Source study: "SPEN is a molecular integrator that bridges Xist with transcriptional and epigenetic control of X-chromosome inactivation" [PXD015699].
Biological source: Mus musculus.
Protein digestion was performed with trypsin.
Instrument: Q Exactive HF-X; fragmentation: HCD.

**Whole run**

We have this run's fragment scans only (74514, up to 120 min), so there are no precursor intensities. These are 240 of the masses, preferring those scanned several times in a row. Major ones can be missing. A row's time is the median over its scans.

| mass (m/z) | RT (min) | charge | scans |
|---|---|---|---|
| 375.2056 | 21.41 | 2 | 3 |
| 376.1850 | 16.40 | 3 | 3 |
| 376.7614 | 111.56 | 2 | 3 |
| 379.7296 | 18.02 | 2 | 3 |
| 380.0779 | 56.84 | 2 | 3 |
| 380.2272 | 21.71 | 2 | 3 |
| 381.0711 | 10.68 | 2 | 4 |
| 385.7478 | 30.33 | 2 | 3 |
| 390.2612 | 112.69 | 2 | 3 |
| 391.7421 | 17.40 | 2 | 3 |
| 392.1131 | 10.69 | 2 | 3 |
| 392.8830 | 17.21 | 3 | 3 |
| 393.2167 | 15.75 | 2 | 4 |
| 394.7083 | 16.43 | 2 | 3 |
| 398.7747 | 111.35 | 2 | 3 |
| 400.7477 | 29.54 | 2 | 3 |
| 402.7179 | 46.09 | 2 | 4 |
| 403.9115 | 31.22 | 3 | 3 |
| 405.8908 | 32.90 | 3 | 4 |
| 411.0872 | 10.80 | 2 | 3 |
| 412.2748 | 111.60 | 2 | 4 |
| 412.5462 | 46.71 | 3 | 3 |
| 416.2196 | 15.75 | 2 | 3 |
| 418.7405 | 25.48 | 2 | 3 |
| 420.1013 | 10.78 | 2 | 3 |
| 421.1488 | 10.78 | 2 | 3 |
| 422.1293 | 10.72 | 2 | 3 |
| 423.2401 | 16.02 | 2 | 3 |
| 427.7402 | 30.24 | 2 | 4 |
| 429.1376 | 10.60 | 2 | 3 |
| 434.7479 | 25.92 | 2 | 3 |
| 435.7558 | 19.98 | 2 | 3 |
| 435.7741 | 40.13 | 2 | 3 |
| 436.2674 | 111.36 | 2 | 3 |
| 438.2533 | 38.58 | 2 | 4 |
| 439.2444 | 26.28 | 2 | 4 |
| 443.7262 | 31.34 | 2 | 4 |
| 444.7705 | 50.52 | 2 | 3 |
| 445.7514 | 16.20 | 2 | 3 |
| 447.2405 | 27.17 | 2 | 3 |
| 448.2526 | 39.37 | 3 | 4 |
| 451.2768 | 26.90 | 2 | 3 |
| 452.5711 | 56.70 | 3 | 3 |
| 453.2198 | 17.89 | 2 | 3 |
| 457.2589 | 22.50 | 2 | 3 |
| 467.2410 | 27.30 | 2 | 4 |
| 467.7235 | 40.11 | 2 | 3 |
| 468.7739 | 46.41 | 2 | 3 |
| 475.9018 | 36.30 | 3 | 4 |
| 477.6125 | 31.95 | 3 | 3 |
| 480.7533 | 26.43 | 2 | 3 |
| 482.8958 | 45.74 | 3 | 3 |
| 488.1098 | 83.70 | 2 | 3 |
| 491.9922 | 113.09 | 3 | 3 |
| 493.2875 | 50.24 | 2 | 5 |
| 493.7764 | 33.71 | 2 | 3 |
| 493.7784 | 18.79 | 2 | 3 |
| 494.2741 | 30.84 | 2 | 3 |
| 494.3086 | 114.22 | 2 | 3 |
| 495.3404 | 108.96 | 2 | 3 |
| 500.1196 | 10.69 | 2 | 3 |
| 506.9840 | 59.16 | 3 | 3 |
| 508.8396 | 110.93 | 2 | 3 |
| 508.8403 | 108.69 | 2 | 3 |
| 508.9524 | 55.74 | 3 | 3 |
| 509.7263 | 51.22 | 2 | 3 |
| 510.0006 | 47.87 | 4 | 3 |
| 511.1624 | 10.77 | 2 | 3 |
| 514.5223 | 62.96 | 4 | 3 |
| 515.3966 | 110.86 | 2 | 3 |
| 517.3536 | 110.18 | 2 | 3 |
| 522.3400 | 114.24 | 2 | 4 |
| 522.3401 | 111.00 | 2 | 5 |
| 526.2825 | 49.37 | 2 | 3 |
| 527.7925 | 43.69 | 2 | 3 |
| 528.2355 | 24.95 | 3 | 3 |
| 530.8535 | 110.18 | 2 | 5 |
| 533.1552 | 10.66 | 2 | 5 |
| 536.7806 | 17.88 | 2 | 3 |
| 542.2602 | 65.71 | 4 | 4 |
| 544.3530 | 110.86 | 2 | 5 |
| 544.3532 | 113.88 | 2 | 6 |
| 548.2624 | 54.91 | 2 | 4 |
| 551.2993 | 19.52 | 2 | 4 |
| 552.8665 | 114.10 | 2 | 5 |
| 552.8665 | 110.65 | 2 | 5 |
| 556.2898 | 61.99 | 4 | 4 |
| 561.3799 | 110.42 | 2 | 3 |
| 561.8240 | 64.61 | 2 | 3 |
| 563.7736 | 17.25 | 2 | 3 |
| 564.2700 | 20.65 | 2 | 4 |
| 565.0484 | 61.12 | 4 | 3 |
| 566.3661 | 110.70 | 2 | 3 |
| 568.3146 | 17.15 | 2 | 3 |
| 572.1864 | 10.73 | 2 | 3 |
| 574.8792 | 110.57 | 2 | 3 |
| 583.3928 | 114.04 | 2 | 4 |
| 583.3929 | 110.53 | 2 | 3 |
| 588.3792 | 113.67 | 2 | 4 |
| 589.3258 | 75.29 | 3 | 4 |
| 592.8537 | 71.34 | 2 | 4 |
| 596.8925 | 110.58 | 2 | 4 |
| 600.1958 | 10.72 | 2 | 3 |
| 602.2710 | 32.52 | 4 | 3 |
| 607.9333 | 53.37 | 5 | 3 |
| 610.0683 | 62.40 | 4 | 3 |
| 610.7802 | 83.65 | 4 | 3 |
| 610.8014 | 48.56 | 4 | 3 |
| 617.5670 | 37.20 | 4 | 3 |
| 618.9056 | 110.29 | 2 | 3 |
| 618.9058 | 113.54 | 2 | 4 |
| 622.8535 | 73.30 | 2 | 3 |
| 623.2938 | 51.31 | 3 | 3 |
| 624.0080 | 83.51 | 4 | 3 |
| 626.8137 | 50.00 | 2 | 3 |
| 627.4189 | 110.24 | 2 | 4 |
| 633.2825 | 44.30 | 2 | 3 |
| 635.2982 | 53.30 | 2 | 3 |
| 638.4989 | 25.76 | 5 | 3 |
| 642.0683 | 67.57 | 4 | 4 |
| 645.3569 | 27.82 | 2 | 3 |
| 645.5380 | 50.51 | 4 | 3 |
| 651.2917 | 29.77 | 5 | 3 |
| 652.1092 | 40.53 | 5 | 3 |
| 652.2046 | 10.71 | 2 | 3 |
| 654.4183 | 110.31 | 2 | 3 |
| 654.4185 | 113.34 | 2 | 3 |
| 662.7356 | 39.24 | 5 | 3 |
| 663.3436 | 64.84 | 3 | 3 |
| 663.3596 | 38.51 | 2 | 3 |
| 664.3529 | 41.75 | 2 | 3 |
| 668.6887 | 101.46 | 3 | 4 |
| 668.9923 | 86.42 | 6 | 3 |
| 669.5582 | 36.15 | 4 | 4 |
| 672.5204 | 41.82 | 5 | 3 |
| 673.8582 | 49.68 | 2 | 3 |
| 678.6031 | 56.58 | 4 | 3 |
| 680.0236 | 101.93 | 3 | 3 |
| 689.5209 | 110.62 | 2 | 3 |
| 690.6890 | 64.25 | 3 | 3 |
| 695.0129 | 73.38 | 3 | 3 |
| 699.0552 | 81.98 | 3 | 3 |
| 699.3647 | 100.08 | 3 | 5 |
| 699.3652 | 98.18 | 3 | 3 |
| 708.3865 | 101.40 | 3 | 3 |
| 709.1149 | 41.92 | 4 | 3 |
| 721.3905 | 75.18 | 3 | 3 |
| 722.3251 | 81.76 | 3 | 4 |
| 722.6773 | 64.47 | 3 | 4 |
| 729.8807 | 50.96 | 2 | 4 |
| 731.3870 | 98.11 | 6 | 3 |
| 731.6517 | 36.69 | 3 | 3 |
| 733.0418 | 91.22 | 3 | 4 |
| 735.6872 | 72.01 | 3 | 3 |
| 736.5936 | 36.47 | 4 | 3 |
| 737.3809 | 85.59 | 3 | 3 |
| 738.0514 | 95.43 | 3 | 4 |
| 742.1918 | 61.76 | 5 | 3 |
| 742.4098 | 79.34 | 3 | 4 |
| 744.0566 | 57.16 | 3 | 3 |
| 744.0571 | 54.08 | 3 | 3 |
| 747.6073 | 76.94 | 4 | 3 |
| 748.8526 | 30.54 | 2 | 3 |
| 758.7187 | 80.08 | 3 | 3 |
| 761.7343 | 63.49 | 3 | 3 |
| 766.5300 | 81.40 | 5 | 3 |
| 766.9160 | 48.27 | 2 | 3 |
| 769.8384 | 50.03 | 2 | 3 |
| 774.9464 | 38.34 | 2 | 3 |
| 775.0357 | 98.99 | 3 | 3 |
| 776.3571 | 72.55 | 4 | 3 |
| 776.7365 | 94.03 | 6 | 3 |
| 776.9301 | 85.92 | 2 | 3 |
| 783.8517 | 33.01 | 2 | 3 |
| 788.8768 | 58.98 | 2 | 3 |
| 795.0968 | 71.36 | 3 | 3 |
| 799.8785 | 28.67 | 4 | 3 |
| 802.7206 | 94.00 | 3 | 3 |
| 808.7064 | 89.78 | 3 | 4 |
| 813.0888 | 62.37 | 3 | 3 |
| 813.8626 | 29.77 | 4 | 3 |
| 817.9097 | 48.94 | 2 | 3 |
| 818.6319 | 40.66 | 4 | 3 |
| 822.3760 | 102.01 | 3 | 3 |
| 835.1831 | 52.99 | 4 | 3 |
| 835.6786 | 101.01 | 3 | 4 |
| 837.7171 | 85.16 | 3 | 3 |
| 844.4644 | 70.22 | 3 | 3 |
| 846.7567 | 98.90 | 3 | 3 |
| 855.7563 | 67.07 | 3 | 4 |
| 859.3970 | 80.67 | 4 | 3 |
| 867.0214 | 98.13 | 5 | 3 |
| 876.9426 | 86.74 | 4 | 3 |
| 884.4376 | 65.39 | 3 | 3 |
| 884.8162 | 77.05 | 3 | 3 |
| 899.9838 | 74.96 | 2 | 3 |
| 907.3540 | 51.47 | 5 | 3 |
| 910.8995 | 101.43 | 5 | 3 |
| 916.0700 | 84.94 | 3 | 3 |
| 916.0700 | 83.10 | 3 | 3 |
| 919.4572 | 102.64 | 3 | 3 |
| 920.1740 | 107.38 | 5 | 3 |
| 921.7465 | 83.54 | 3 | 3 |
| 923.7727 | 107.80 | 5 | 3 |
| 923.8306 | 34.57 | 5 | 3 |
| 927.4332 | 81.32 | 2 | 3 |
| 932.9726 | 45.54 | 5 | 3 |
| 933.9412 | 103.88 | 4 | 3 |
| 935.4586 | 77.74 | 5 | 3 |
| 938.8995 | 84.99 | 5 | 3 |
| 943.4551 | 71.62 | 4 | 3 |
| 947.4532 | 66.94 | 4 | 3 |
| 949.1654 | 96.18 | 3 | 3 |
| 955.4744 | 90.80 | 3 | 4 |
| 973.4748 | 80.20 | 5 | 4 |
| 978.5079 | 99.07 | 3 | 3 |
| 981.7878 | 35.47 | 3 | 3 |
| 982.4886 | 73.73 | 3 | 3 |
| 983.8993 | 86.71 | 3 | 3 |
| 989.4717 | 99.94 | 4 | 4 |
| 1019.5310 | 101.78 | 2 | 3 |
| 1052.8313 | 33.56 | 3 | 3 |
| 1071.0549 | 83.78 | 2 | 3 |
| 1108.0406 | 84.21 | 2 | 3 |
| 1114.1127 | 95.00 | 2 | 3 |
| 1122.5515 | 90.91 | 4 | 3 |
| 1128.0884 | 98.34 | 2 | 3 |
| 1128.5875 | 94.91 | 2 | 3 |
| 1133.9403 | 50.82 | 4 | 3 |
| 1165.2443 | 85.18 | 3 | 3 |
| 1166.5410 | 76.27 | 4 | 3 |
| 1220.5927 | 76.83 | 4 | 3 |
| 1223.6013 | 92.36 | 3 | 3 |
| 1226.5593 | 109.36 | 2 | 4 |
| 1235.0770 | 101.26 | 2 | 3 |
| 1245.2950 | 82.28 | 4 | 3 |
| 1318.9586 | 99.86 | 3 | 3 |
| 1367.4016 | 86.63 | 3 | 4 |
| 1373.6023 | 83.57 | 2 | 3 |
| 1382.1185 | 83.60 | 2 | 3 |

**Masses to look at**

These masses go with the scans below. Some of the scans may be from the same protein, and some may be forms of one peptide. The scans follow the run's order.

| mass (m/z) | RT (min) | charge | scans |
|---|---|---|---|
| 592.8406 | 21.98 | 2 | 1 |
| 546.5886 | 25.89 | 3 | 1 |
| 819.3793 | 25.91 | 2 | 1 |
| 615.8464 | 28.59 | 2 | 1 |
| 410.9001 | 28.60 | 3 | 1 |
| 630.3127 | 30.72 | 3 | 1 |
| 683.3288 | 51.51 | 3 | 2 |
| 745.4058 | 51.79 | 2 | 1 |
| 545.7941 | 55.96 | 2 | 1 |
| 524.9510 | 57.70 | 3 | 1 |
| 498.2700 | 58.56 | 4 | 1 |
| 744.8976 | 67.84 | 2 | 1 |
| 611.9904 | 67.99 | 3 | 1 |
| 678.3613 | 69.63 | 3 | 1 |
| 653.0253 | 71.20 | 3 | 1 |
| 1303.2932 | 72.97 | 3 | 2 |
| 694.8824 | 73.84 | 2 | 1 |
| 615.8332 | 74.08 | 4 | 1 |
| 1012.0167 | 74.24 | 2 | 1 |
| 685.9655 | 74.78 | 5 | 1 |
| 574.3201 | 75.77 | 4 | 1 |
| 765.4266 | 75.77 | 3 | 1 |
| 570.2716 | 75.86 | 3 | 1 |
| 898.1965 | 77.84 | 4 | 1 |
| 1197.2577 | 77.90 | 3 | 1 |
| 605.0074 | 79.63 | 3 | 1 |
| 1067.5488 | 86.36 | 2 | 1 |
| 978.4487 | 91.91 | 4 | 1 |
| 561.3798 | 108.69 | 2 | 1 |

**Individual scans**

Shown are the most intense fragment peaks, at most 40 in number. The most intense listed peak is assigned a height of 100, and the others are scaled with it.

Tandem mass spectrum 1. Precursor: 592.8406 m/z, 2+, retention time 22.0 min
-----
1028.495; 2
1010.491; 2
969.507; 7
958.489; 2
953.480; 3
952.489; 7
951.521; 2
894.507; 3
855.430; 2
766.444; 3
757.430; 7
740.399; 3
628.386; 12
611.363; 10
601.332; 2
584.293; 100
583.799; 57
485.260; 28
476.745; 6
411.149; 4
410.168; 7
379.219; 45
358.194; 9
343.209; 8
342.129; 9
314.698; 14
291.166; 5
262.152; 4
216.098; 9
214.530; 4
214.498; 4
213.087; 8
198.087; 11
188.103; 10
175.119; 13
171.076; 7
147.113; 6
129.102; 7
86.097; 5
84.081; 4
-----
Top hit: LLTRNPAQGSK
P(correct): 90%
Interpreted peaks: 84.081 -> immonium K-17 | 86.097 -> immonium L/I | 147.113 -> y1 | 291.166 -> y3 | 766.444 -> b7 | 894.507 -> b8 | 951.521 -> b9 | 958.489 -> y9

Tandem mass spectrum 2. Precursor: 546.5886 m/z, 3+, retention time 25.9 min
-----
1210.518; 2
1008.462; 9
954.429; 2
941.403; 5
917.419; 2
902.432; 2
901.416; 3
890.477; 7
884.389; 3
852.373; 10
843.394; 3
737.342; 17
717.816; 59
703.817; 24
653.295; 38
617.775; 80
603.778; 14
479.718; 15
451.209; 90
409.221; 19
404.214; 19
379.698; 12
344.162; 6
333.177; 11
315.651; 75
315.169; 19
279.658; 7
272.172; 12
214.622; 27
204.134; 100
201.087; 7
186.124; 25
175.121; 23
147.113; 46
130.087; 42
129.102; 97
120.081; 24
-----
Top hit: RRDSDGVDGFEAEGK
P(correct): 99%
Interpreted peaks: 120.081 -> immonium F | 129.102 -> y1-18 | 130.087 -> y1-17 | 147.113 -> y1 | 186.124 -> y2-18 | 201.087 -> internal EA | 204.134 -> y2 | 214.622 -> b3^2 | 315.169 -> y3-18 | 315.651 -> b5^2 | 333.177 -> y3 | 344.162 -> b6^2 | 404.214 -> y4 | 451.209 -> b8^2 | 479.718 -> b9^2 | 617.775 -> b11^2 | 653.295 -> b12^2 | 717.816 -> b13^2 | 737.342 -> y7 | 852.373 -> y8 | 884.389 -> b8-17 | 901.416 -> b8 | 941.403 -> b9-17 | 1008.462 -> y10 | 1210.518 -> y12

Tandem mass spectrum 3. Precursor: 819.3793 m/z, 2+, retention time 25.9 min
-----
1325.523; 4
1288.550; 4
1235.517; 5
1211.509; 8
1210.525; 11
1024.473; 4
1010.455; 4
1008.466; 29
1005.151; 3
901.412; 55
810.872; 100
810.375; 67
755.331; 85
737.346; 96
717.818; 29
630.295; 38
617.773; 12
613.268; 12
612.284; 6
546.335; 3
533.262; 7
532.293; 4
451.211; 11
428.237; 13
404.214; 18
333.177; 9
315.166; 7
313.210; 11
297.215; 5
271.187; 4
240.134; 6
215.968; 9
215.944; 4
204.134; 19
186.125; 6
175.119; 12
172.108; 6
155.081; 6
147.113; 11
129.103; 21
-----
The same neutral mass as scan 2, at another charge and at about the same time. The peaks in common include that scan's b13^2, y1, y2, y3, y4, y7, y10 and y12.
Top hit: RRDSDGVDGFEAEGK
P(correct): 99%
Interpreted peaks: 129.103 -> y1-18 | 147.113 -> y1 | 186.125 -> y2-18 | 204.134 -> y2 | 313.210 -> b2 | 315.166 -> y3-18 | 333.177 -> y3 | 404.214 -> y4 | 428.237 -> b3 | 451.211 -> b8^2 | 533.262 -> y5 | 612.284 -> b5-18 | 613.268 -> b5-17 | 617.773 -> b11^2 | 630.295 -> b5 | 717.818 -> b13^2 | 737.346 -> y7 | 810.375 -> p-18^2 | 810.872 -> p-17^2 | 901.412 -> b8 | 1008.466 -> y10 | 1210.525 -> y12 | 1288.550 -> b12-17

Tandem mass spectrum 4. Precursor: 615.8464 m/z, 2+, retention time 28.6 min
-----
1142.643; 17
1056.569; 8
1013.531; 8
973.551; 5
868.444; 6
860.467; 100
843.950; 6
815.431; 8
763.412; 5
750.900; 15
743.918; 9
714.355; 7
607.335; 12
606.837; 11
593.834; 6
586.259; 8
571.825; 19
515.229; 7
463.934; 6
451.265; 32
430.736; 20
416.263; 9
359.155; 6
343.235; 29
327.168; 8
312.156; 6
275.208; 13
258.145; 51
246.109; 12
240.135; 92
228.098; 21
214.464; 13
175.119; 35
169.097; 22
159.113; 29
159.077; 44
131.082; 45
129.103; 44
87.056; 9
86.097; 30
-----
Top hit: VSAIPTNMAAKK
P(correct): 90%
Interpreted peaks: 86.097 -> immonium L/I | 87.056 -> immonium N | 129.103 -> y1-18 | 131.082 -> internal SA-28 | 159.077 -> internal SA | 159.113 -> a2 | 169.097 -> b2-18 | 240.135 -> b3-18 | 258.145 -> b3 | 275.208 -> y2 | 430.736 -> y8^2 | 515.229 -> internal PTNMA | 606.837 -> p-18^2 | 607.335 -> p-17^2 | 763.412 -> y7 | 860.467 -> y8 | 973.551 -> y9

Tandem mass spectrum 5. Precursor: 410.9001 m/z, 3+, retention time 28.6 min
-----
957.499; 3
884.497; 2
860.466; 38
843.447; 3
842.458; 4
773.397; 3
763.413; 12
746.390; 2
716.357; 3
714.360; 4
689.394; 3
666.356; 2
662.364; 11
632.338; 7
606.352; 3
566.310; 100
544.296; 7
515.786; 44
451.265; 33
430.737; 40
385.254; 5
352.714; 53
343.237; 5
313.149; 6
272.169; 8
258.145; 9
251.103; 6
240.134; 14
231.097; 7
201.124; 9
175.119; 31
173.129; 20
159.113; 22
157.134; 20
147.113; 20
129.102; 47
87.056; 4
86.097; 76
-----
The same neutral mass as scan 4, in a different charge state and at about the same time. Recurring here: that scan's b3, y7, y8 and y8^2.
Top hit: VSAIPTNMAAKK
P(correct): 99%
Interpreted peaks: 86.097 -> immonium L/I | 87.056 -> immonium N | 129.102 -> y1-18 | 147.113 -> y1 | 159.113 -> a2 | 240.134 -> b3-18 | 258.145 -> b3 | 313.149 -> internal PTN | 430.737 -> y8^2 | 566.310 -> y11^2 | 662.364 -> y6 | 746.390 -> y7-17 | 763.413 -> y7 | 842.458 -> y8-18 | 843.447 -> y8-17 | 860.466 -> y8

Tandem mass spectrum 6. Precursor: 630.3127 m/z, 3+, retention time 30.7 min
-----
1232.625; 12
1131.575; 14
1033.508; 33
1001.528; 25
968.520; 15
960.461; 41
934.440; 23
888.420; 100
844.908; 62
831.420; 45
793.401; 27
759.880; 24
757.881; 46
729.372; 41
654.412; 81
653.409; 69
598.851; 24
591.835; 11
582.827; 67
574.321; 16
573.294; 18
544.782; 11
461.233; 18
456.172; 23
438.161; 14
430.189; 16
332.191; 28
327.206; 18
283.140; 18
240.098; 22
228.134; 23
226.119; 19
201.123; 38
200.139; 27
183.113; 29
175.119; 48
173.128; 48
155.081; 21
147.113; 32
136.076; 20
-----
Top hit: ISCAGPQTYKEHLEGQK
P(correct): 99%
Interpreted peaks: 136.076 -> immonium Y | 147.113 -> y1 | 155.081 -> internal GP | 173.128 -> a2 | 183.113 -> b2-18 | 201.123 -> b2 | 226.119 -> internal PQ | 283.140 -> internal GPQ | 332.191 -> y3 | 461.233 -> y4 | 574.321 -> y5 | 729.372 -> y12^2 | 757.881 -> y13^2 | 793.401 -> y14^2 | 844.908 -> y15^2 | 888.420 -> y16^2 | 968.520 -> y8 | 1131.575 -> y9 | 1232.625 -> y10

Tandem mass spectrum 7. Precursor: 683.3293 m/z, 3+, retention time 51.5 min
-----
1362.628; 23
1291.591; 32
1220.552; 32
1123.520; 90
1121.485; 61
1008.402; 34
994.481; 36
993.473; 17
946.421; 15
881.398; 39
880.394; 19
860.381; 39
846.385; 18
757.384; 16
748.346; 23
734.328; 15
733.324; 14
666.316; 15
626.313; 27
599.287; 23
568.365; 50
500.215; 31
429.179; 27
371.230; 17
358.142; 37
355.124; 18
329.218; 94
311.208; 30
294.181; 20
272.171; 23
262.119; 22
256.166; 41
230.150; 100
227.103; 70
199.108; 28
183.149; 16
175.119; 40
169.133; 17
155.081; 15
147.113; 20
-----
Top hit: TKVPE[-18.0106]M[+15.9949]AAVLCSHCGQTFK
P(correct): 35%
Interpreted peaks: 147.113 -> y1 | 230.150 -> b2 | 294.181 -> y2 | 311.208 -> b3-18 | 329.218 -> b3 | 860.381 -> y16^2

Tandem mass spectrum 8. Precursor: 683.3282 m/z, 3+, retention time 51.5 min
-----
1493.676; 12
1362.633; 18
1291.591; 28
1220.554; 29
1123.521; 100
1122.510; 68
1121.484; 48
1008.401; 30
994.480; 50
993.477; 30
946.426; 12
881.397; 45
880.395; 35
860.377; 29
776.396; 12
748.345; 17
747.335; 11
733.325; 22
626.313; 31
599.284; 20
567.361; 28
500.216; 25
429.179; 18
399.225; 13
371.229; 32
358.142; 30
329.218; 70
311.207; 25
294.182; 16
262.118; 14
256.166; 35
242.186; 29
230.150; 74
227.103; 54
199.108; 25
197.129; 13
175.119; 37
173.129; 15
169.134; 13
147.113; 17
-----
Top hit: TKVPEMAAVLCS[-18.0106]H[+15.9949]CGQTFK
P(correct): 35%
Interpreted peaks: 147.113 -> y1 | 230.150 -> b2 | 294.182 -> y2 | 311.207 -> b3-18 | 329.218 -> b3 | 358.142 -> internal PEM | 429.179 -> internal PEMA | 500.216 -> internal PEMAA | 599.284 -> internal PEMAAV | 747.335 -> y14^2 | 860.377 -> y16^2 | 1008.401 -> y9 | 1121.484 -> y10 | 1220.554 -> y11 | 1291.591 -> y12 | 1362.633 -> y13 | 1493.676 -> y14

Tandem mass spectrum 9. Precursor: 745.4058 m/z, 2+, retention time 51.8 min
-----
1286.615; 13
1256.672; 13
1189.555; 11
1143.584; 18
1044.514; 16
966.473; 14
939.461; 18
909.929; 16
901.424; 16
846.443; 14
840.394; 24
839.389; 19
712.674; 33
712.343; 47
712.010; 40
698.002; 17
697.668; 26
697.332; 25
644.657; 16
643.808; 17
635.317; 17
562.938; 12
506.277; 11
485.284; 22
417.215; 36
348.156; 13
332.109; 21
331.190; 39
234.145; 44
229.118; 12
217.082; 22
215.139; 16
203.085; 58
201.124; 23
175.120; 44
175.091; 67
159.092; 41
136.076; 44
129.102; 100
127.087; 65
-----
Top hit: TLAMNRLDEVISK
P(correct): 90%
Interpreted peaks: 129.102 -> y1-18 | 215.139 -> b2 | 234.145 -> y2 | 417.215 -> b4 | 1044.514 -> b9 | 1143.584 -> b10 | 1256.672 -> b11

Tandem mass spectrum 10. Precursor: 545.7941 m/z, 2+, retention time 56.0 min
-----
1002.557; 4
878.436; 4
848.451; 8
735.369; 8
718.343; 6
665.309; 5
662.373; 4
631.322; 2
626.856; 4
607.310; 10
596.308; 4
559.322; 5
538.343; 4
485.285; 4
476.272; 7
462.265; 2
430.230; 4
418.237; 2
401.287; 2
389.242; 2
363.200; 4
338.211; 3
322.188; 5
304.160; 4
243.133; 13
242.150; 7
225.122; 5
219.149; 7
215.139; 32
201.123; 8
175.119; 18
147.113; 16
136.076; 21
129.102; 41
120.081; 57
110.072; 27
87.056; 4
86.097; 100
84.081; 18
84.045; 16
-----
Top hit: ELLQMSLEK
P(correct): 99%
Interpreted peaks: 84.045 -> immonium E-18 | 84.081 -> immonium K-17 | 86.097 -> immonium L/I | 129.102 -> y1-18 | 147.113 -> y1 | 201.123 -> internal SL | 215.139 -> a2 | 225.122 -> b2-18 | 242.150 -> internal LQ | 243.133 -> b2 | 304.160 -> y5^2 | 338.211 -> b3-18 | 389.242 -> y3 | 476.272 -> y4 | 607.310 -> y5 | 718.343 -> y6-17 | 735.369 -> y6 | 848.451 -> y7

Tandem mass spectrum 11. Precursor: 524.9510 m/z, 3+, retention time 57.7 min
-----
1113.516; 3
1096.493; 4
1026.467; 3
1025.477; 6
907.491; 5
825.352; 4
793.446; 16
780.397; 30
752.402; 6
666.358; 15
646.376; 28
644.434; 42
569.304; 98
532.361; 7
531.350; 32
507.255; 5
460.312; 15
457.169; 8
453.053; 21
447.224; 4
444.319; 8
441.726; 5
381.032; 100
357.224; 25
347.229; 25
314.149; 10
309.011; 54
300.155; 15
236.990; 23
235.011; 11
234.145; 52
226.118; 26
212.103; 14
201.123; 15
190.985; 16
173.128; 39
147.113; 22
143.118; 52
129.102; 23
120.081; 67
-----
Top hit: SLRPDPNFDALISK
P(correct): 99%
Interpreted peaks: 120.081 -> immonium F | 129.102 -> y1-18 | 147.113 -> y1 | 173.128 -> a2 | 201.123 -> b2 | 212.103 -> internal PN | 234.145 -> y2 | 300.155 -> internal DAL | 347.229 -> y3 | 357.224 -> b3 | 447.224 -> internal FDAL | 460.312 -> y4 | 531.350 -> y5 | 569.304 -> b5 | 646.376 -> y6 | 666.358 -> b6 | 752.402 -> a7 | 780.397 -> b7 | 793.446 -> y7 | 907.491 -> y8 | 1025.477 -> b9-17

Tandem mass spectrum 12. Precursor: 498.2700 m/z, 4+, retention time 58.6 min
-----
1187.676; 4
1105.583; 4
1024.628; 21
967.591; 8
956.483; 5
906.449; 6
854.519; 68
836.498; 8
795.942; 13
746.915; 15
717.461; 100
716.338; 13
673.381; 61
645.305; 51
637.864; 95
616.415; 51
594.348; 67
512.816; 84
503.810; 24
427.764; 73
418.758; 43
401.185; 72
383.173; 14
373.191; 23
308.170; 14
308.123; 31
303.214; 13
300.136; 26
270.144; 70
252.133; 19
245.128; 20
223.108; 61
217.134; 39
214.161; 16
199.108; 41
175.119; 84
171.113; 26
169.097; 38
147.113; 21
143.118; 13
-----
Top hit: TPAMPFASYGLHTSLLKR
P(correct): 99%
Interpreted peaks: 169.097 -> internal PA | 171.113 -> a2 | 175.119 -> y1 | 199.108 -> b2 | 217.134 -> internal PF-28 | 245.128 -> internal PF | 252.133 -> b3-18 | 270.144 -> b3 | 300.136 -> internal PAM | 303.214 -> y2 | 308.123 -> internal SYG | 308.170 -> internal GLH | 373.191 -> a4 | 383.173 -> b4-18 | 401.185 -> b4 | 418.758 -> y7-18^2 | 427.764 -> y7^2 | 503.810 -> y9-18^2 | 512.816 -> y9^2 | 594.348 -> y10^2 | 616.415 -> y5 | 637.864 -> y11^2 | 645.305 -> b6 | 673.381 -> y12^2 | 716.338 -> b7 | 717.461 -> y6 | 746.915 -> y13^2 | 854.519 -> y7 | 1024.628 -> y9

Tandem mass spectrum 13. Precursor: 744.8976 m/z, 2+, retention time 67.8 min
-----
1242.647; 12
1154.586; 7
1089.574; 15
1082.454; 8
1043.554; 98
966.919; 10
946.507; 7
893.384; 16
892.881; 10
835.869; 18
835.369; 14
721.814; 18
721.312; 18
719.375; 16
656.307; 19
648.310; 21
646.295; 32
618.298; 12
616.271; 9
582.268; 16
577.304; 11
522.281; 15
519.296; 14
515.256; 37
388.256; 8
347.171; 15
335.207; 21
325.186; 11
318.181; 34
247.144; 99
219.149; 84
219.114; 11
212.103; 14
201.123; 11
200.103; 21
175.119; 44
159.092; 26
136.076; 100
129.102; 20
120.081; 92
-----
Top hit: VFAQPNLAEMIQK
P(correct): 99%
Interpreted peaks: 120.081 -> immonium F | 129.102 -> y1-18 | 200.103 -> internal AQ | 212.103 -> internal PN | 219.114 -> internal FA | 219.149 -> a2 | 247.144 -> b2 | 318.181 -> b3 | 325.186 -> internal PNL | 347.171 -> internal FAQ | 388.256 -> y3 | 519.296 -> y4 | 522.281 -> y9^2 | 577.304 -> y10-18^2 | 656.307 -> internal PNLAEM | 719.375 -> y6 | 946.507 -> y8 | 1043.554 -> y9 | 1154.586 -> y10-17 | 1242.647 -> y11

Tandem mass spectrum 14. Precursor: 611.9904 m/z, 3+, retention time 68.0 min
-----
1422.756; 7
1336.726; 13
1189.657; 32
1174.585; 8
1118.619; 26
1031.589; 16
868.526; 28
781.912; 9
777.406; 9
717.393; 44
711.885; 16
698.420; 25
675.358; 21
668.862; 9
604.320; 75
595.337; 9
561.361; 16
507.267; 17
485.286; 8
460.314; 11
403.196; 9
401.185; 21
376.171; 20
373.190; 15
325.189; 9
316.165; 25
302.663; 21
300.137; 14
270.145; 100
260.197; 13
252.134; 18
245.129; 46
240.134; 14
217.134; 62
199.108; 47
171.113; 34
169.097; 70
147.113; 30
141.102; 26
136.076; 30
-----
Compared with scan 12, this peptide measures about 156.10 Da lighter. The peaks in common include scan 12's b2, b3 and b4. Moved by the same mass: scan 12's y2 to 147.113 (y1 here), y5 to 460.314 (y4 here), y6 to 561.361 (y5 here), y7 to 698.420 (y6 here), y9 to 868.526 (y8 here).
Top hit: TPAMPFASYGLHTSLLK
P(correct): 99%
Interpreted peaks: 136.076 -> immonium Y | 141.102 -> internal PA-28 | 147.113 -> y1 | 169.097 -> internal PA | 171.113 -> a2 | 199.108 -> b2 | 217.134 -> internal PF-28 | 245.129 -> internal PF | 252.134 -> b3-18 | 260.197 -> y2 | 270.145 -> b3 | 300.137 -> internal PAM | 316.165 -> internal PFA | 373.190 -> a4 | 376.171 -> internal MPF | 401.185 -> b4 | 403.196 -> internal PFAS | 460.314 -> y4 | 561.361 -> y5 | 595.337 -> y11^2 | 668.862 -> y12^2 | 698.420 -> y6 | 717.393 -> y13^2 | 868.526 -> y8 | 1031.589 -> y9 | 1118.619 -> y10 | 1189.657 -> y11 | 1336.726 -> y12

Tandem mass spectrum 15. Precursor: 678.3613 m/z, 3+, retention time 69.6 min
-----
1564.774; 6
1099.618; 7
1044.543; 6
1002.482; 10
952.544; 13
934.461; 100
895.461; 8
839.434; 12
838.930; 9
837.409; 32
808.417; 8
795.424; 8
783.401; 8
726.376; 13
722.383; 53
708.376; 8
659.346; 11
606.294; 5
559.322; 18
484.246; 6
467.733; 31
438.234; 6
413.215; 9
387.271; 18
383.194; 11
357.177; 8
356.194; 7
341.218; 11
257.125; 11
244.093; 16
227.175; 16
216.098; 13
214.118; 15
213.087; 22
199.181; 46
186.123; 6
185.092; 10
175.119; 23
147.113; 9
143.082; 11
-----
Top hit: LINKPGLDTFPDYGDVLR
P(correct): 99%
Interpreted peaks: 175.119 -> y1 | 185.092 -> internal PD-28 | 199.181 -> a2 | 213.087 -> internal PD | 227.175 -> b2 | 341.218 -> b3 | 383.194 -> internal PGLD | 387.271 -> y3 | 467.733 -> y8^2 | 559.322 -> y5 | 722.383 -> y6 | 837.409 -> y7 | 934.461 -> y8 | 952.544 -> b9 | 1099.618 -> b10 | 1564.774 -> y14

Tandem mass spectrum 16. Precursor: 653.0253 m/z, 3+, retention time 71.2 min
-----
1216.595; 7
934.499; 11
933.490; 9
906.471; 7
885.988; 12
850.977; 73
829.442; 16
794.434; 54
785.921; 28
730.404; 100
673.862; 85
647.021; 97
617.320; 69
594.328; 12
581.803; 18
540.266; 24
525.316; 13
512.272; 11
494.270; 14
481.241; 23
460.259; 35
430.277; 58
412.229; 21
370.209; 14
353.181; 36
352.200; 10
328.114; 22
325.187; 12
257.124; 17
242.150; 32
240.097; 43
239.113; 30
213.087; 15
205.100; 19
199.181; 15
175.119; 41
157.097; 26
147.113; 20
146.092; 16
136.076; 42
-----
Top hit: QQLQLLAQDAFRDVGVR
P(correct): 99%
Interpreted peaks: 157.097 -> internal VG | 175.119 -> y1 | 239.113 -> b2-18 | 240.097 -> b2-17 | 242.150 -> internal QL | 257.124 -> b2 | 352.200 -> b3-18 | 353.181 -> b3-17 | 370.209 -> b3 | 430.277 -> y4 | 460.259 -> y8^2 | 481.241 -> b4-17 | 581.803 -> y10^2 | 594.328 -> b5-17 | 617.320 -> y11^2 | 647.021 -> p-18^3 | 673.862 -> y12^2 | 730.404 -> y13^2 | 785.921 -> y14-17^2 | 794.434 -> y14^2 | 850.977 -> y15^2

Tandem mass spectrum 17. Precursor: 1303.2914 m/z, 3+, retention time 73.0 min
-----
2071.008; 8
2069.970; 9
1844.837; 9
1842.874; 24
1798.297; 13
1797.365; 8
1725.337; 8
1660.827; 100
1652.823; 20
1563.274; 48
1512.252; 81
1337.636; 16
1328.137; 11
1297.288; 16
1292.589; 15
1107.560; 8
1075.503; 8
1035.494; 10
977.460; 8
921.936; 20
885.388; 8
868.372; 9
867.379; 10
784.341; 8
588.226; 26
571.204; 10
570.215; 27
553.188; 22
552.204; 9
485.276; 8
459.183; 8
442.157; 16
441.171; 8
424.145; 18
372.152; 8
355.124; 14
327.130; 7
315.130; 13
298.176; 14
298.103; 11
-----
Top hit: QDAGSEPVTPASLAALQSDVQPVGHDYVEEVRNDEGK
P(correct): 90%
Interpreted peaks: 298.103 -> b3-17 | 298.176 -> internal PVT | 315.130 -> b3 | 355.124 -> b4-17 | 372.152 -> b4 | 441.171 -> b5-18 | 442.157 -> b5-17 | 459.183 -> b5 | 570.215 -> b6-18 | 571.204 -> b6-17 | 588.226 -> b6 | 784.341 -> b8 | 867.379 -> b9-18 | 868.372 -> b9-17 | 885.388 -> b9 | 921.936 -> y16^2 | 977.460 -> y17-17^2 | 1035.494 -> y18^2 | 1075.503 -> y9 | 1297.288 -> p-18^3 | 1328.137 -> y24^2 | 1337.636 -> y11 | 1512.252 -> y28^2 | 1660.827 -> y31^2 | 1725.337 -> y32^2 | 1797.365 -> y34^2 | 1842.874 -> y16 | 2069.970 -> y18

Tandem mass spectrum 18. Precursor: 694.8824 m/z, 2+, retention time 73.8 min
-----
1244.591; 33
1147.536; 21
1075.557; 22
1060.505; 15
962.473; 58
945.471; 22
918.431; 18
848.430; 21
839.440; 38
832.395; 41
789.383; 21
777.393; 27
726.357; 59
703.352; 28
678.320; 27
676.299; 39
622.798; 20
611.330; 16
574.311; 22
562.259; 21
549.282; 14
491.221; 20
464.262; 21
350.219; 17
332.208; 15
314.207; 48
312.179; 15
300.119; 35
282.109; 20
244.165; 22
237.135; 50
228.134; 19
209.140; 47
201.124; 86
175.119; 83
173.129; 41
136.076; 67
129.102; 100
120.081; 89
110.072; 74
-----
Top hit: SLLINAVEASCIR
P(correct): 99%
Interpreted peaks: 173.129 -> a2 | 175.119 -> y1 | 201.124 -> b2 | 314.207 -> b3 | 549.282 -> y5 | 678.320 -> y6 | 777.393 -> y7 | 848.430 -> y8 | 962.473 -> y9 | 1075.557 -> y10
Apparently also in the isolation window: HVINFDLPSDIEEYVHR, charge 3, m/z 695.01; its peaks: 237.135 -> b2 | 312.179 -> y2 | 350.219 -> b3 | 464.262 -> b4 | 574.311 -> y4 | 611.330 -> b5 | 703.352 -> y5 | 726.357 -> b6 | 832.395 -> y6 | 839.440 -> b7 | 1060.505 -> y8 | 1147.536 -> y9 | 1244.591 -> y10

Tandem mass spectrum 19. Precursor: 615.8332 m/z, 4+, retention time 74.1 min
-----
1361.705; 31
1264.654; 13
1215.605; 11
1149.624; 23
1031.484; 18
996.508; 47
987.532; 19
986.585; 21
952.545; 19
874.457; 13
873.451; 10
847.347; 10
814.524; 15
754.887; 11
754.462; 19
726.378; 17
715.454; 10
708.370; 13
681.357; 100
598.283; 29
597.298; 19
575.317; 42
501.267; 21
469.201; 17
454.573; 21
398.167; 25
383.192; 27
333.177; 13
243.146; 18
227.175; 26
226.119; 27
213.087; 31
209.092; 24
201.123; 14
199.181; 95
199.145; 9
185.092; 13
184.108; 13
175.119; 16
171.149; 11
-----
Against scan 15, this peptide measures about 427.24 Da heavier. Recurring here: that scan's b2 and b9. Moved by the same mass, divided by the ion's charge: that scan's y6 to 1149.624 (y10 here), y7 to 1264.654 (y11 here), y8 to 1361.705 (y12 here), y8^2 to 681.357 (y12^2 here).
Top hit: LINKPGLDTFPDYGDVLRAVEK
P(correct): 90%
Interpreted peaks: 185.092 -> internal PD-28 | 199.181 -> a2 | 213.087 -> internal PD | 227.175 -> b2 | 243.146 -> internal NK | 383.192 -> internal PGLD | 454.573 -> y12^3 | 575.317 -> y10^2 | 681.357 -> y12^2 | 754.887 -> y13^2 | 952.545 -> b9 | 996.508 -> y18^2 | 1149.624 -> y10 | 1264.654 -> y11 | 1361.705 -> y12

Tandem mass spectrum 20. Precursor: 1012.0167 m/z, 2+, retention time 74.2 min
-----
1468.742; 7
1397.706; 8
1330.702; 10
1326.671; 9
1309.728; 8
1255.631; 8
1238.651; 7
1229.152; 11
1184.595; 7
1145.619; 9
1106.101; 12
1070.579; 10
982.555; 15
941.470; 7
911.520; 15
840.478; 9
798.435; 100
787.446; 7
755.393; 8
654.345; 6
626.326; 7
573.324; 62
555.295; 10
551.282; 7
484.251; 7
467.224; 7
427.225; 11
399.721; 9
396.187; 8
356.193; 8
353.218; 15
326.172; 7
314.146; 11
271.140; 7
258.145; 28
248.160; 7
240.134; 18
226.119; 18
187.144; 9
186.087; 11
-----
Top hit: QAAAAAAAAAATAAWTGTTFTK
P(correct): 99%
Interpreted peaks: 248.160 -> y2 | 271.140 -> b3 | 396.187 -> b5-17 | 467.224 -> b6-17 | 484.251 -> b6 | 626.326 -> b8 | 654.345 -> y6 | 755.393 -> y7 | 941.470 -> y8 | 1184.595 -> y11 | 1255.631 -> y12 | 1326.671 -> y13 | 1397.706 -> y14 | 1468.742 -> y15
Apparently also in the isolation window: GVTIPYRPKPSSSPVIFAGGQAYTIQGQYAIPQPDLTK, charge 4, m/z 1012.29; its peaks: 258.145 -> b3 | 573.324 -> y5 | 787.446 -> b7 | 798.435 -> y7 | 911.520 -> y8 | 982.555 -> y9 | 1145.619 -> y10 | 1330.702 -> y12

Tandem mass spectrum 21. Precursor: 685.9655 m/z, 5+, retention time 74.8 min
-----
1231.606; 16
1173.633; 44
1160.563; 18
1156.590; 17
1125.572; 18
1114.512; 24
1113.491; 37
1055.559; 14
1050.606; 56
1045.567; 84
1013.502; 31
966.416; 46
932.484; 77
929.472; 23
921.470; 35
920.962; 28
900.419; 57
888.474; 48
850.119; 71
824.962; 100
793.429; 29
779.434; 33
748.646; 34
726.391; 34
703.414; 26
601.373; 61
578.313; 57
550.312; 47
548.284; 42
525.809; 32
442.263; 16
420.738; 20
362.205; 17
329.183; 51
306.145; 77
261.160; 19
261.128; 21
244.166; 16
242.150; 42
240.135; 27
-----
Top hit: SAFLQAFLGNSLGEARDPPEKFPLHTINTVR
P(correct): 60%
Interpreted peaks: 306.145 -> b3 | 329.183 -> internal TIN | 420.738 -> y7^2 | 525.809 -> y9^2 | 550.312 -> y14^3 | 703.414 -> y6 | 726.391 -> y19^3 | 824.962 -> y14^2 | 850.119 -> y23^3 | 929.472 -> b18-17^2 | 1050.606 -> y9

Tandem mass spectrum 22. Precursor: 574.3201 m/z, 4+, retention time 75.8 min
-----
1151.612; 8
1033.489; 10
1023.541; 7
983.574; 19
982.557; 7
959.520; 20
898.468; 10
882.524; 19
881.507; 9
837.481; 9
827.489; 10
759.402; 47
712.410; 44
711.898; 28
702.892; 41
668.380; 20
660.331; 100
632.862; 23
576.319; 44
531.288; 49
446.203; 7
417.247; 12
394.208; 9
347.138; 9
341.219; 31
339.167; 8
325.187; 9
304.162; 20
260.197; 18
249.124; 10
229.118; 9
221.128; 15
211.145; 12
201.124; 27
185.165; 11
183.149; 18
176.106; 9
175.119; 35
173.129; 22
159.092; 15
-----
Top hit: KENIRPVWQLASLVENIER
P(correct): 99%
Interpreted peaks: 159.092 -> immonium W | 173.129 -> internal SL-28 | 175.119 -> y1 | 201.124 -> internal SL | 229.118 -> internal VE | 304.162 -> y2 | 417.247 -> y3 | 531.288 -> y4 | 576.319 -> b9^2 | 632.862 -> b10^2 | 660.331 -> y5 | 668.380 -> b11^2 | 702.892 -> b12-18^2 | 711.898 -> b12^2 | 759.402 -> y6 | 959.520 -> y8

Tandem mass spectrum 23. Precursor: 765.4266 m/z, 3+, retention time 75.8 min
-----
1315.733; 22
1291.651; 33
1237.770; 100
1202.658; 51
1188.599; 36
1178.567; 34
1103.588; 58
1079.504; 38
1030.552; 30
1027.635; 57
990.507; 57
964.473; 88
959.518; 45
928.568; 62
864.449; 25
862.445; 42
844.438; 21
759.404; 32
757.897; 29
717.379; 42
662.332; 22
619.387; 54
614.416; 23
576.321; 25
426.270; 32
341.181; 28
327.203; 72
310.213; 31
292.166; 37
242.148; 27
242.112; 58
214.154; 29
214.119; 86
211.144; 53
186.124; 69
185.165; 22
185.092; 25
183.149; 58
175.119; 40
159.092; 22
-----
Same neutral mass as scan 22, at another charge and at about the same time. Recurring here: that scan's b9^2, y1, y6 and y8.
Top hit: KENIRPVWQLASLVENIER
P(correct): 90%
Interpreted peaks: 159.092 -> immonium W | 175.119 -> y1 | 576.321 -> b9^2 | 759.404 -> y6 | 959.518 -> y8 | 1030.552 -> y9

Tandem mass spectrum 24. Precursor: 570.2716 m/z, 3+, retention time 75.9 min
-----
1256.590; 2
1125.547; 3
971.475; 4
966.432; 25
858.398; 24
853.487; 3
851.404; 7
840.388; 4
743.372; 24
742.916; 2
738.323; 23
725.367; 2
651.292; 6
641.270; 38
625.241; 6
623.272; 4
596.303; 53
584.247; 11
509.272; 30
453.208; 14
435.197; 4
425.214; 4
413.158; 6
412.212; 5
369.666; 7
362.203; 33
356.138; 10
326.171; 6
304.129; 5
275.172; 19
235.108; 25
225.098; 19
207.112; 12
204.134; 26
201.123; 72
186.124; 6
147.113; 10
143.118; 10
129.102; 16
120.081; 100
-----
Top hit: DISHMGPLDFSFSAGK
P(correct): 99%
Interpreted peaks: 120.081 -> immonium F | 129.102 -> y1-18 | 147.113 -> y1 | 186.124 -> y2-18 | 201.123 -> a2 | 204.134 -> y2 | 207.112 -> internal FS-28 | 225.098 -> internal SH | 235.108 -> internal FS | 275.172 -> y3 | 326.171 -> internal PLD | 356.138 -> internal SHM | 362.203 -> y4 | 369.666 -> b7^2 | 413.158 -> internal SHMG | 425.214 -> a4 | 435.197 -> b4-18 | 453.208 -> b4 | 509.272 -> y5 | 584.247 -> b5 | 596.303 -> y6 | 641.270 -> b6 | 725.367 -> y7-18 | 738.323 -> b7 | 743.372 -> y7 | 840.388 -> y8-18 | 851.404 -> b8 | 858.398 -> y8 | 966.432 -> b9 | 971.475 -> y9 | 1125.547 -> y11 | 1256.590 -> y12

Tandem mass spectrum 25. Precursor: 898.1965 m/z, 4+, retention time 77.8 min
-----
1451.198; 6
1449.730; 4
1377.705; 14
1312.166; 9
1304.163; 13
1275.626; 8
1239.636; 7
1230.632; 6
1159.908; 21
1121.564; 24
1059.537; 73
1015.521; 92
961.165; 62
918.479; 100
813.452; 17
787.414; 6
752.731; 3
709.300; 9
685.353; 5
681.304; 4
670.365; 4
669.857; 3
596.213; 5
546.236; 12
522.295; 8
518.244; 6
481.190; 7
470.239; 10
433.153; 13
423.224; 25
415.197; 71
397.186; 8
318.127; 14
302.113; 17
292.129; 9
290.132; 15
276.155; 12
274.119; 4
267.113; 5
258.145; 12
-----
Top hit: LDWMYQGPGGMVNRDEYLLGRPIDKYVFEK
P(correct): 90%
Interpreted peaks: 258.145 -> y2-18 | 274.119 -> internal DW-28 | 276.155 -> y2 | 290.132 -> internal WM-28 | 292.129 -> internal YQ | 302.113 -> internal DW | 318.127 -> internal WM | 397.186 -> b3-18 | 415.197 -> b3 | 423.224 -> y3 | 433.153 -> internal DWM | 481.190 -> internal WMY | 518.244 -> a4 | 522.295 -> y4 | 546.236 -> b4 | 596.213 -> internal DWMY | 681.304 -> a5 | 685.353 -> y5 | 709.300 -> b5 | 813.452 -> y6 | 918.479 -> y24^3 | 961.165 -> y25^3 | 1015.521 -> y26^3

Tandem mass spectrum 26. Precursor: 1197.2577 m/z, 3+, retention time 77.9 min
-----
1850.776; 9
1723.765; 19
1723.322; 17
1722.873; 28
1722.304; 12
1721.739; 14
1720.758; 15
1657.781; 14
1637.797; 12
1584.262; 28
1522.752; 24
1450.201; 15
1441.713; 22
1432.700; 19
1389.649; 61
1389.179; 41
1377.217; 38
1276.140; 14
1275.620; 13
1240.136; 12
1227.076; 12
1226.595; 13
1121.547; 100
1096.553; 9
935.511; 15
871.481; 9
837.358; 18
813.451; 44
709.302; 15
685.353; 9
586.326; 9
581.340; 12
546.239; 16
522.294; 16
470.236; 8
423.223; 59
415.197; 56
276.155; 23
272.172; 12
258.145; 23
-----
The same neutral mass as scan 25, at another charge and at about the same time. Shared peaks include scan 25's b3, b4, b5, y2, y3, y4, y5 and y6.
Top hit: LDWMYQGPGGMVNRDEYLLGRPIDKYVFEK
P(correct): 90%
Interpreted peaks: 258.145 -> y2-18 | 276.155 -> y2 | 415.197 -> b3 | 423.223 -> y3 | 522.294 -> y4 | 546.239 -> b4 | 685.353 -> y5 | 709.302 -> b5 | 813.451 -> y6 | 837.358 -> b6 | 935.511 -> y15^2 | 1226.595 -> b21^2 | 1377.217 -> y24^2 | 1389.179 -> b24^2 | 1432.700 -> y25-17^2 | 1522.752 -> y26^2 | 1584.262 -> b27^2 | 1657.781 -> b28^2 | 1720.758 -> b15 | 1722.304 -> b29^2

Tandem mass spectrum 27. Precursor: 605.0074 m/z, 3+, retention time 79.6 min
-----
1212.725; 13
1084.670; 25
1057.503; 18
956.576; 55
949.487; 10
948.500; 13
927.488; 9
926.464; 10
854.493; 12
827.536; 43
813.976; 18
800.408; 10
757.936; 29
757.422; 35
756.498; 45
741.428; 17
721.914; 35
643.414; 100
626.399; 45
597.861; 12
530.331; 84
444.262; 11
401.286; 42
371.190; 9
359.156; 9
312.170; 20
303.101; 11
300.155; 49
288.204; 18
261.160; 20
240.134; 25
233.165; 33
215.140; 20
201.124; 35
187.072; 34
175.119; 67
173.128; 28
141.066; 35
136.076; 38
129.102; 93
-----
Top hit: ADLATEQKEALLELLR
P(correct): 99%
Interpreted peaks: 175.119 -> y1 | 187.072 -> b2 | 288.204 -> y2 | 300.155 -> b3 | 359.156 -> internal TEQ | 371.190 -> b4 | 401.286 -> y3 | 530.331 -> y4 | 597.861 -> y10-18^2 | 643.414 -> y5 | 721.914 -> y12^2 | 756.498 -> y6 | 813.976 -> y14^2 | 827.536 -> y7 | 956.576 -> y8 | 1057.503 -> b10 | 1084.670 -> y9 | 1212.725 -> y10

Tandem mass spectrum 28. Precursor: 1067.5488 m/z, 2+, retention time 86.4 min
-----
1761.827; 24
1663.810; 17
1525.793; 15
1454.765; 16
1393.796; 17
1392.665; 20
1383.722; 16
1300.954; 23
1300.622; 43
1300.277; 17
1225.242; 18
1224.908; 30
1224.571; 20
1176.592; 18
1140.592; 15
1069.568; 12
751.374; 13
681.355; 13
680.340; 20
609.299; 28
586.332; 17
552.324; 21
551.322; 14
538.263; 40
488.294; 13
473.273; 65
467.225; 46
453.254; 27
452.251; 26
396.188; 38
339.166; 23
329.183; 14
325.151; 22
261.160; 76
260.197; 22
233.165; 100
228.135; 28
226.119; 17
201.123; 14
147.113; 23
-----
Top hit: [-17.0265]-QAAAAAAAAAATAAWTGTTFTKK
P(correct): 90%
Interpreted peaks: 147.113 -> y1 | 226.119 -> a3 | 325.151 -> b4 | 396.188 -> b5 | 467.225 -> b6 | 538.263 -> b7 | 609.299 -> b8 | 680.340 -> b9 | 751.374 -> b10 | 1069.568 -> y9 | 1383.722 -> y13 | 1392.665 -> b17-17 | 1454.765 -> y14 | 1525.793 -> y15

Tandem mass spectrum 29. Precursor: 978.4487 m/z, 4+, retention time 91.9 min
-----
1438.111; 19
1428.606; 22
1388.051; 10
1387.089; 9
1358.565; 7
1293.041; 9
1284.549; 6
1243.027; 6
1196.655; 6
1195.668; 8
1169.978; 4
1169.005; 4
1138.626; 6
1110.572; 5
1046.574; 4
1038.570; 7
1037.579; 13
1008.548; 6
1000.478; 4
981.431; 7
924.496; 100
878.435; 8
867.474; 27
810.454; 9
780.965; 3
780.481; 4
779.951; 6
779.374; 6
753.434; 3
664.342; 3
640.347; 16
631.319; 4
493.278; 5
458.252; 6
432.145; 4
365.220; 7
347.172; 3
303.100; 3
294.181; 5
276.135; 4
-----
Top hit: [+42.0106]-MEEYAREPCPWRIVDDCGGAFTM[+15.9949]GTIGGGIFQAFK
P(correct): 80%
Interpreted peaks: 276.135 -> internal FQ | 294.181 -> y2 | 303.100 -> b2 | 347.172 -> internal FQA | 365.220 -> y3 | 432.145 -> b3 | 493.278 -> y4 | 640.347 -> y5 | 753.434 -> y6 | 810.454 -> y7 | 867.474 -> y8 | 924.496 -> y9 | 1037.579 -> y10 | 1138.626 -> y11 | 1358.565 -> b23^2 | 1387.089 -> b24^2 | 1428.606 -> b25-18^2

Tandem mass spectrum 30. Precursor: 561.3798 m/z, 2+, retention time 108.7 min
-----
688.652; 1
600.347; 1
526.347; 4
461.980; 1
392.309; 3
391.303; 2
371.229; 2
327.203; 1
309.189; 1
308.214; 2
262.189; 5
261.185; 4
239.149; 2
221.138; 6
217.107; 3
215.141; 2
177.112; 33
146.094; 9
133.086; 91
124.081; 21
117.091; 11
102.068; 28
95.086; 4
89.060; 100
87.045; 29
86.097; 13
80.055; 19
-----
Top hit: unidentified

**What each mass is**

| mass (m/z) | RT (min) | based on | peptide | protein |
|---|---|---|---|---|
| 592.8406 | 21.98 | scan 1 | LLTRNPAQGSK | Pycr2 |
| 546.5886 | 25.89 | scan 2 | RRDSDGVDGFEAEGK | Zfr |
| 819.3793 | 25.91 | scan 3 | RRDSDGVDGFEAEGK | Zfr |
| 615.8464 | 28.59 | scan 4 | VSAIPTNMAAKK | Zfr |
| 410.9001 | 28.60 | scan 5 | VSAIPTNMAAKK | Zfr |
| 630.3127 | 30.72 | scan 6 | ISCAGPQTYKEHLEGQK | Zfr |
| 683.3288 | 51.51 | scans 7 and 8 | TKVPE[-18.0106]M[+15.9949]AAVLCSHCGQTFK (only a guess) | Zscan10, if the peptide is right |
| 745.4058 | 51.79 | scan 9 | TLAMNRLDEVISK | Daxx |
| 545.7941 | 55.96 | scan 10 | ELLQMSLEK | Cwc25 |
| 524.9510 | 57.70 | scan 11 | SLRPDPNFDALISK | Rnf2 (or a close relative) |
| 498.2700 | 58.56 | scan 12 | TPAMPFASYGLHTSLLKR | Smpd4 |
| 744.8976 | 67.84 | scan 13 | VFAQPNLAEMIQK | Smpd4 |
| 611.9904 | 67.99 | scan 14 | TPAMPFASYGLHTSLLK | Smpd4 |
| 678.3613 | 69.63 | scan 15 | LINKPGLDTFPDYGDVLR | Daxx |
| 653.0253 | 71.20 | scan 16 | QQLQLLAQDAFRDVGVR | Daxx |
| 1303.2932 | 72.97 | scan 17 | QDAGSEPVTPASLAALQSDVQPVGHDYVEEVRNDEGK | Zfr |
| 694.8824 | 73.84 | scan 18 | SLLINAVEASCIR | Pycr2 (or a close relative) |
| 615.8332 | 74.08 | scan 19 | LINKPGLDTFPDYGDVLRAVEK | Daxx |
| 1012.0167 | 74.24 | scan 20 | QAAAAAAAAAATAAWTGTTFTK | Zfr |
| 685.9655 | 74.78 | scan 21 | SAFLQAFLGNSLGEARDPPEKFPLHTINTVR (uncertain) | Rhot2, if the peptide is right |
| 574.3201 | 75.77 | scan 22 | KENIRPVWQLASLVENIER | Trim26 |
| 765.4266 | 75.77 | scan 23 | KENIRPVWQLASLVENIER | Trim26 |
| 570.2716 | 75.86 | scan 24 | DISHMGPLDFSFSAGK | Zscan10 |
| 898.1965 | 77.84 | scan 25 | LDWMYQGPGGMVNRDEYLLGRPIDKYVFEK | Cwc25 |
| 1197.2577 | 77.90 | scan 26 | LDWMYQGPGGMVNRDEYLLGRPIDKYVFEK | Cwc25 |
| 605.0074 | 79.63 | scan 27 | ADLATEQKEALLELLR | Bysl |
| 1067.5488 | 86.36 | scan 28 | [-17.0265]-QAAAAAAAAAATAAWTGTTFTKK | Zfr |
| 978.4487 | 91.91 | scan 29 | [+42.0106]-MEEYAREPCPWRIVDDCGGAFTM[+15.9949]GTIGGGIFQAFK (uncertain) | Timm17a, if the peptide is right |
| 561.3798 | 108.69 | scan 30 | unlabelled | - |

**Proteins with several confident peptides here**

- Scans 1 and 18: 2 peptides of Pyrroline-5-carboxylate reductase 2 (Pycr2, Q922Q4). These scans cover residues 252-264 and 308-318 of its 320 residues. 1 of the peptides could also come from a close relative.
- Scans 2, 3, 4, 5, 6, 17, 20 and 28: 6 peptides of Zinc finger RNA-binding protein (Zfr, O88532). These scans cover residues 289-311, 338-354, 485-496, 542-578 and 1051-1065 of its 1074 residues.
- Scans 9, 15, 16 and 19: 4 peptides of Death domain-associated protein 6 (Daxx, O35613). These scans cover residues 280-301, 313-329 and 372-384 of its 739 residues.
- Scans 10, 25 and 26: 2 peptides of Pre-mRNA-splicing factor CWC25 homolog (Cwc25, Q9DBF7). These scans cover residues 70-99 and 165-173 of its 416 residues.
- Scans 12, 13 and 14: 3 peptides of Sphingomyelin phosphodiesterase 4 (Smpd4, Q6ZPR5). These scans cover residues 221-238 and 471-483 of its 823 residues.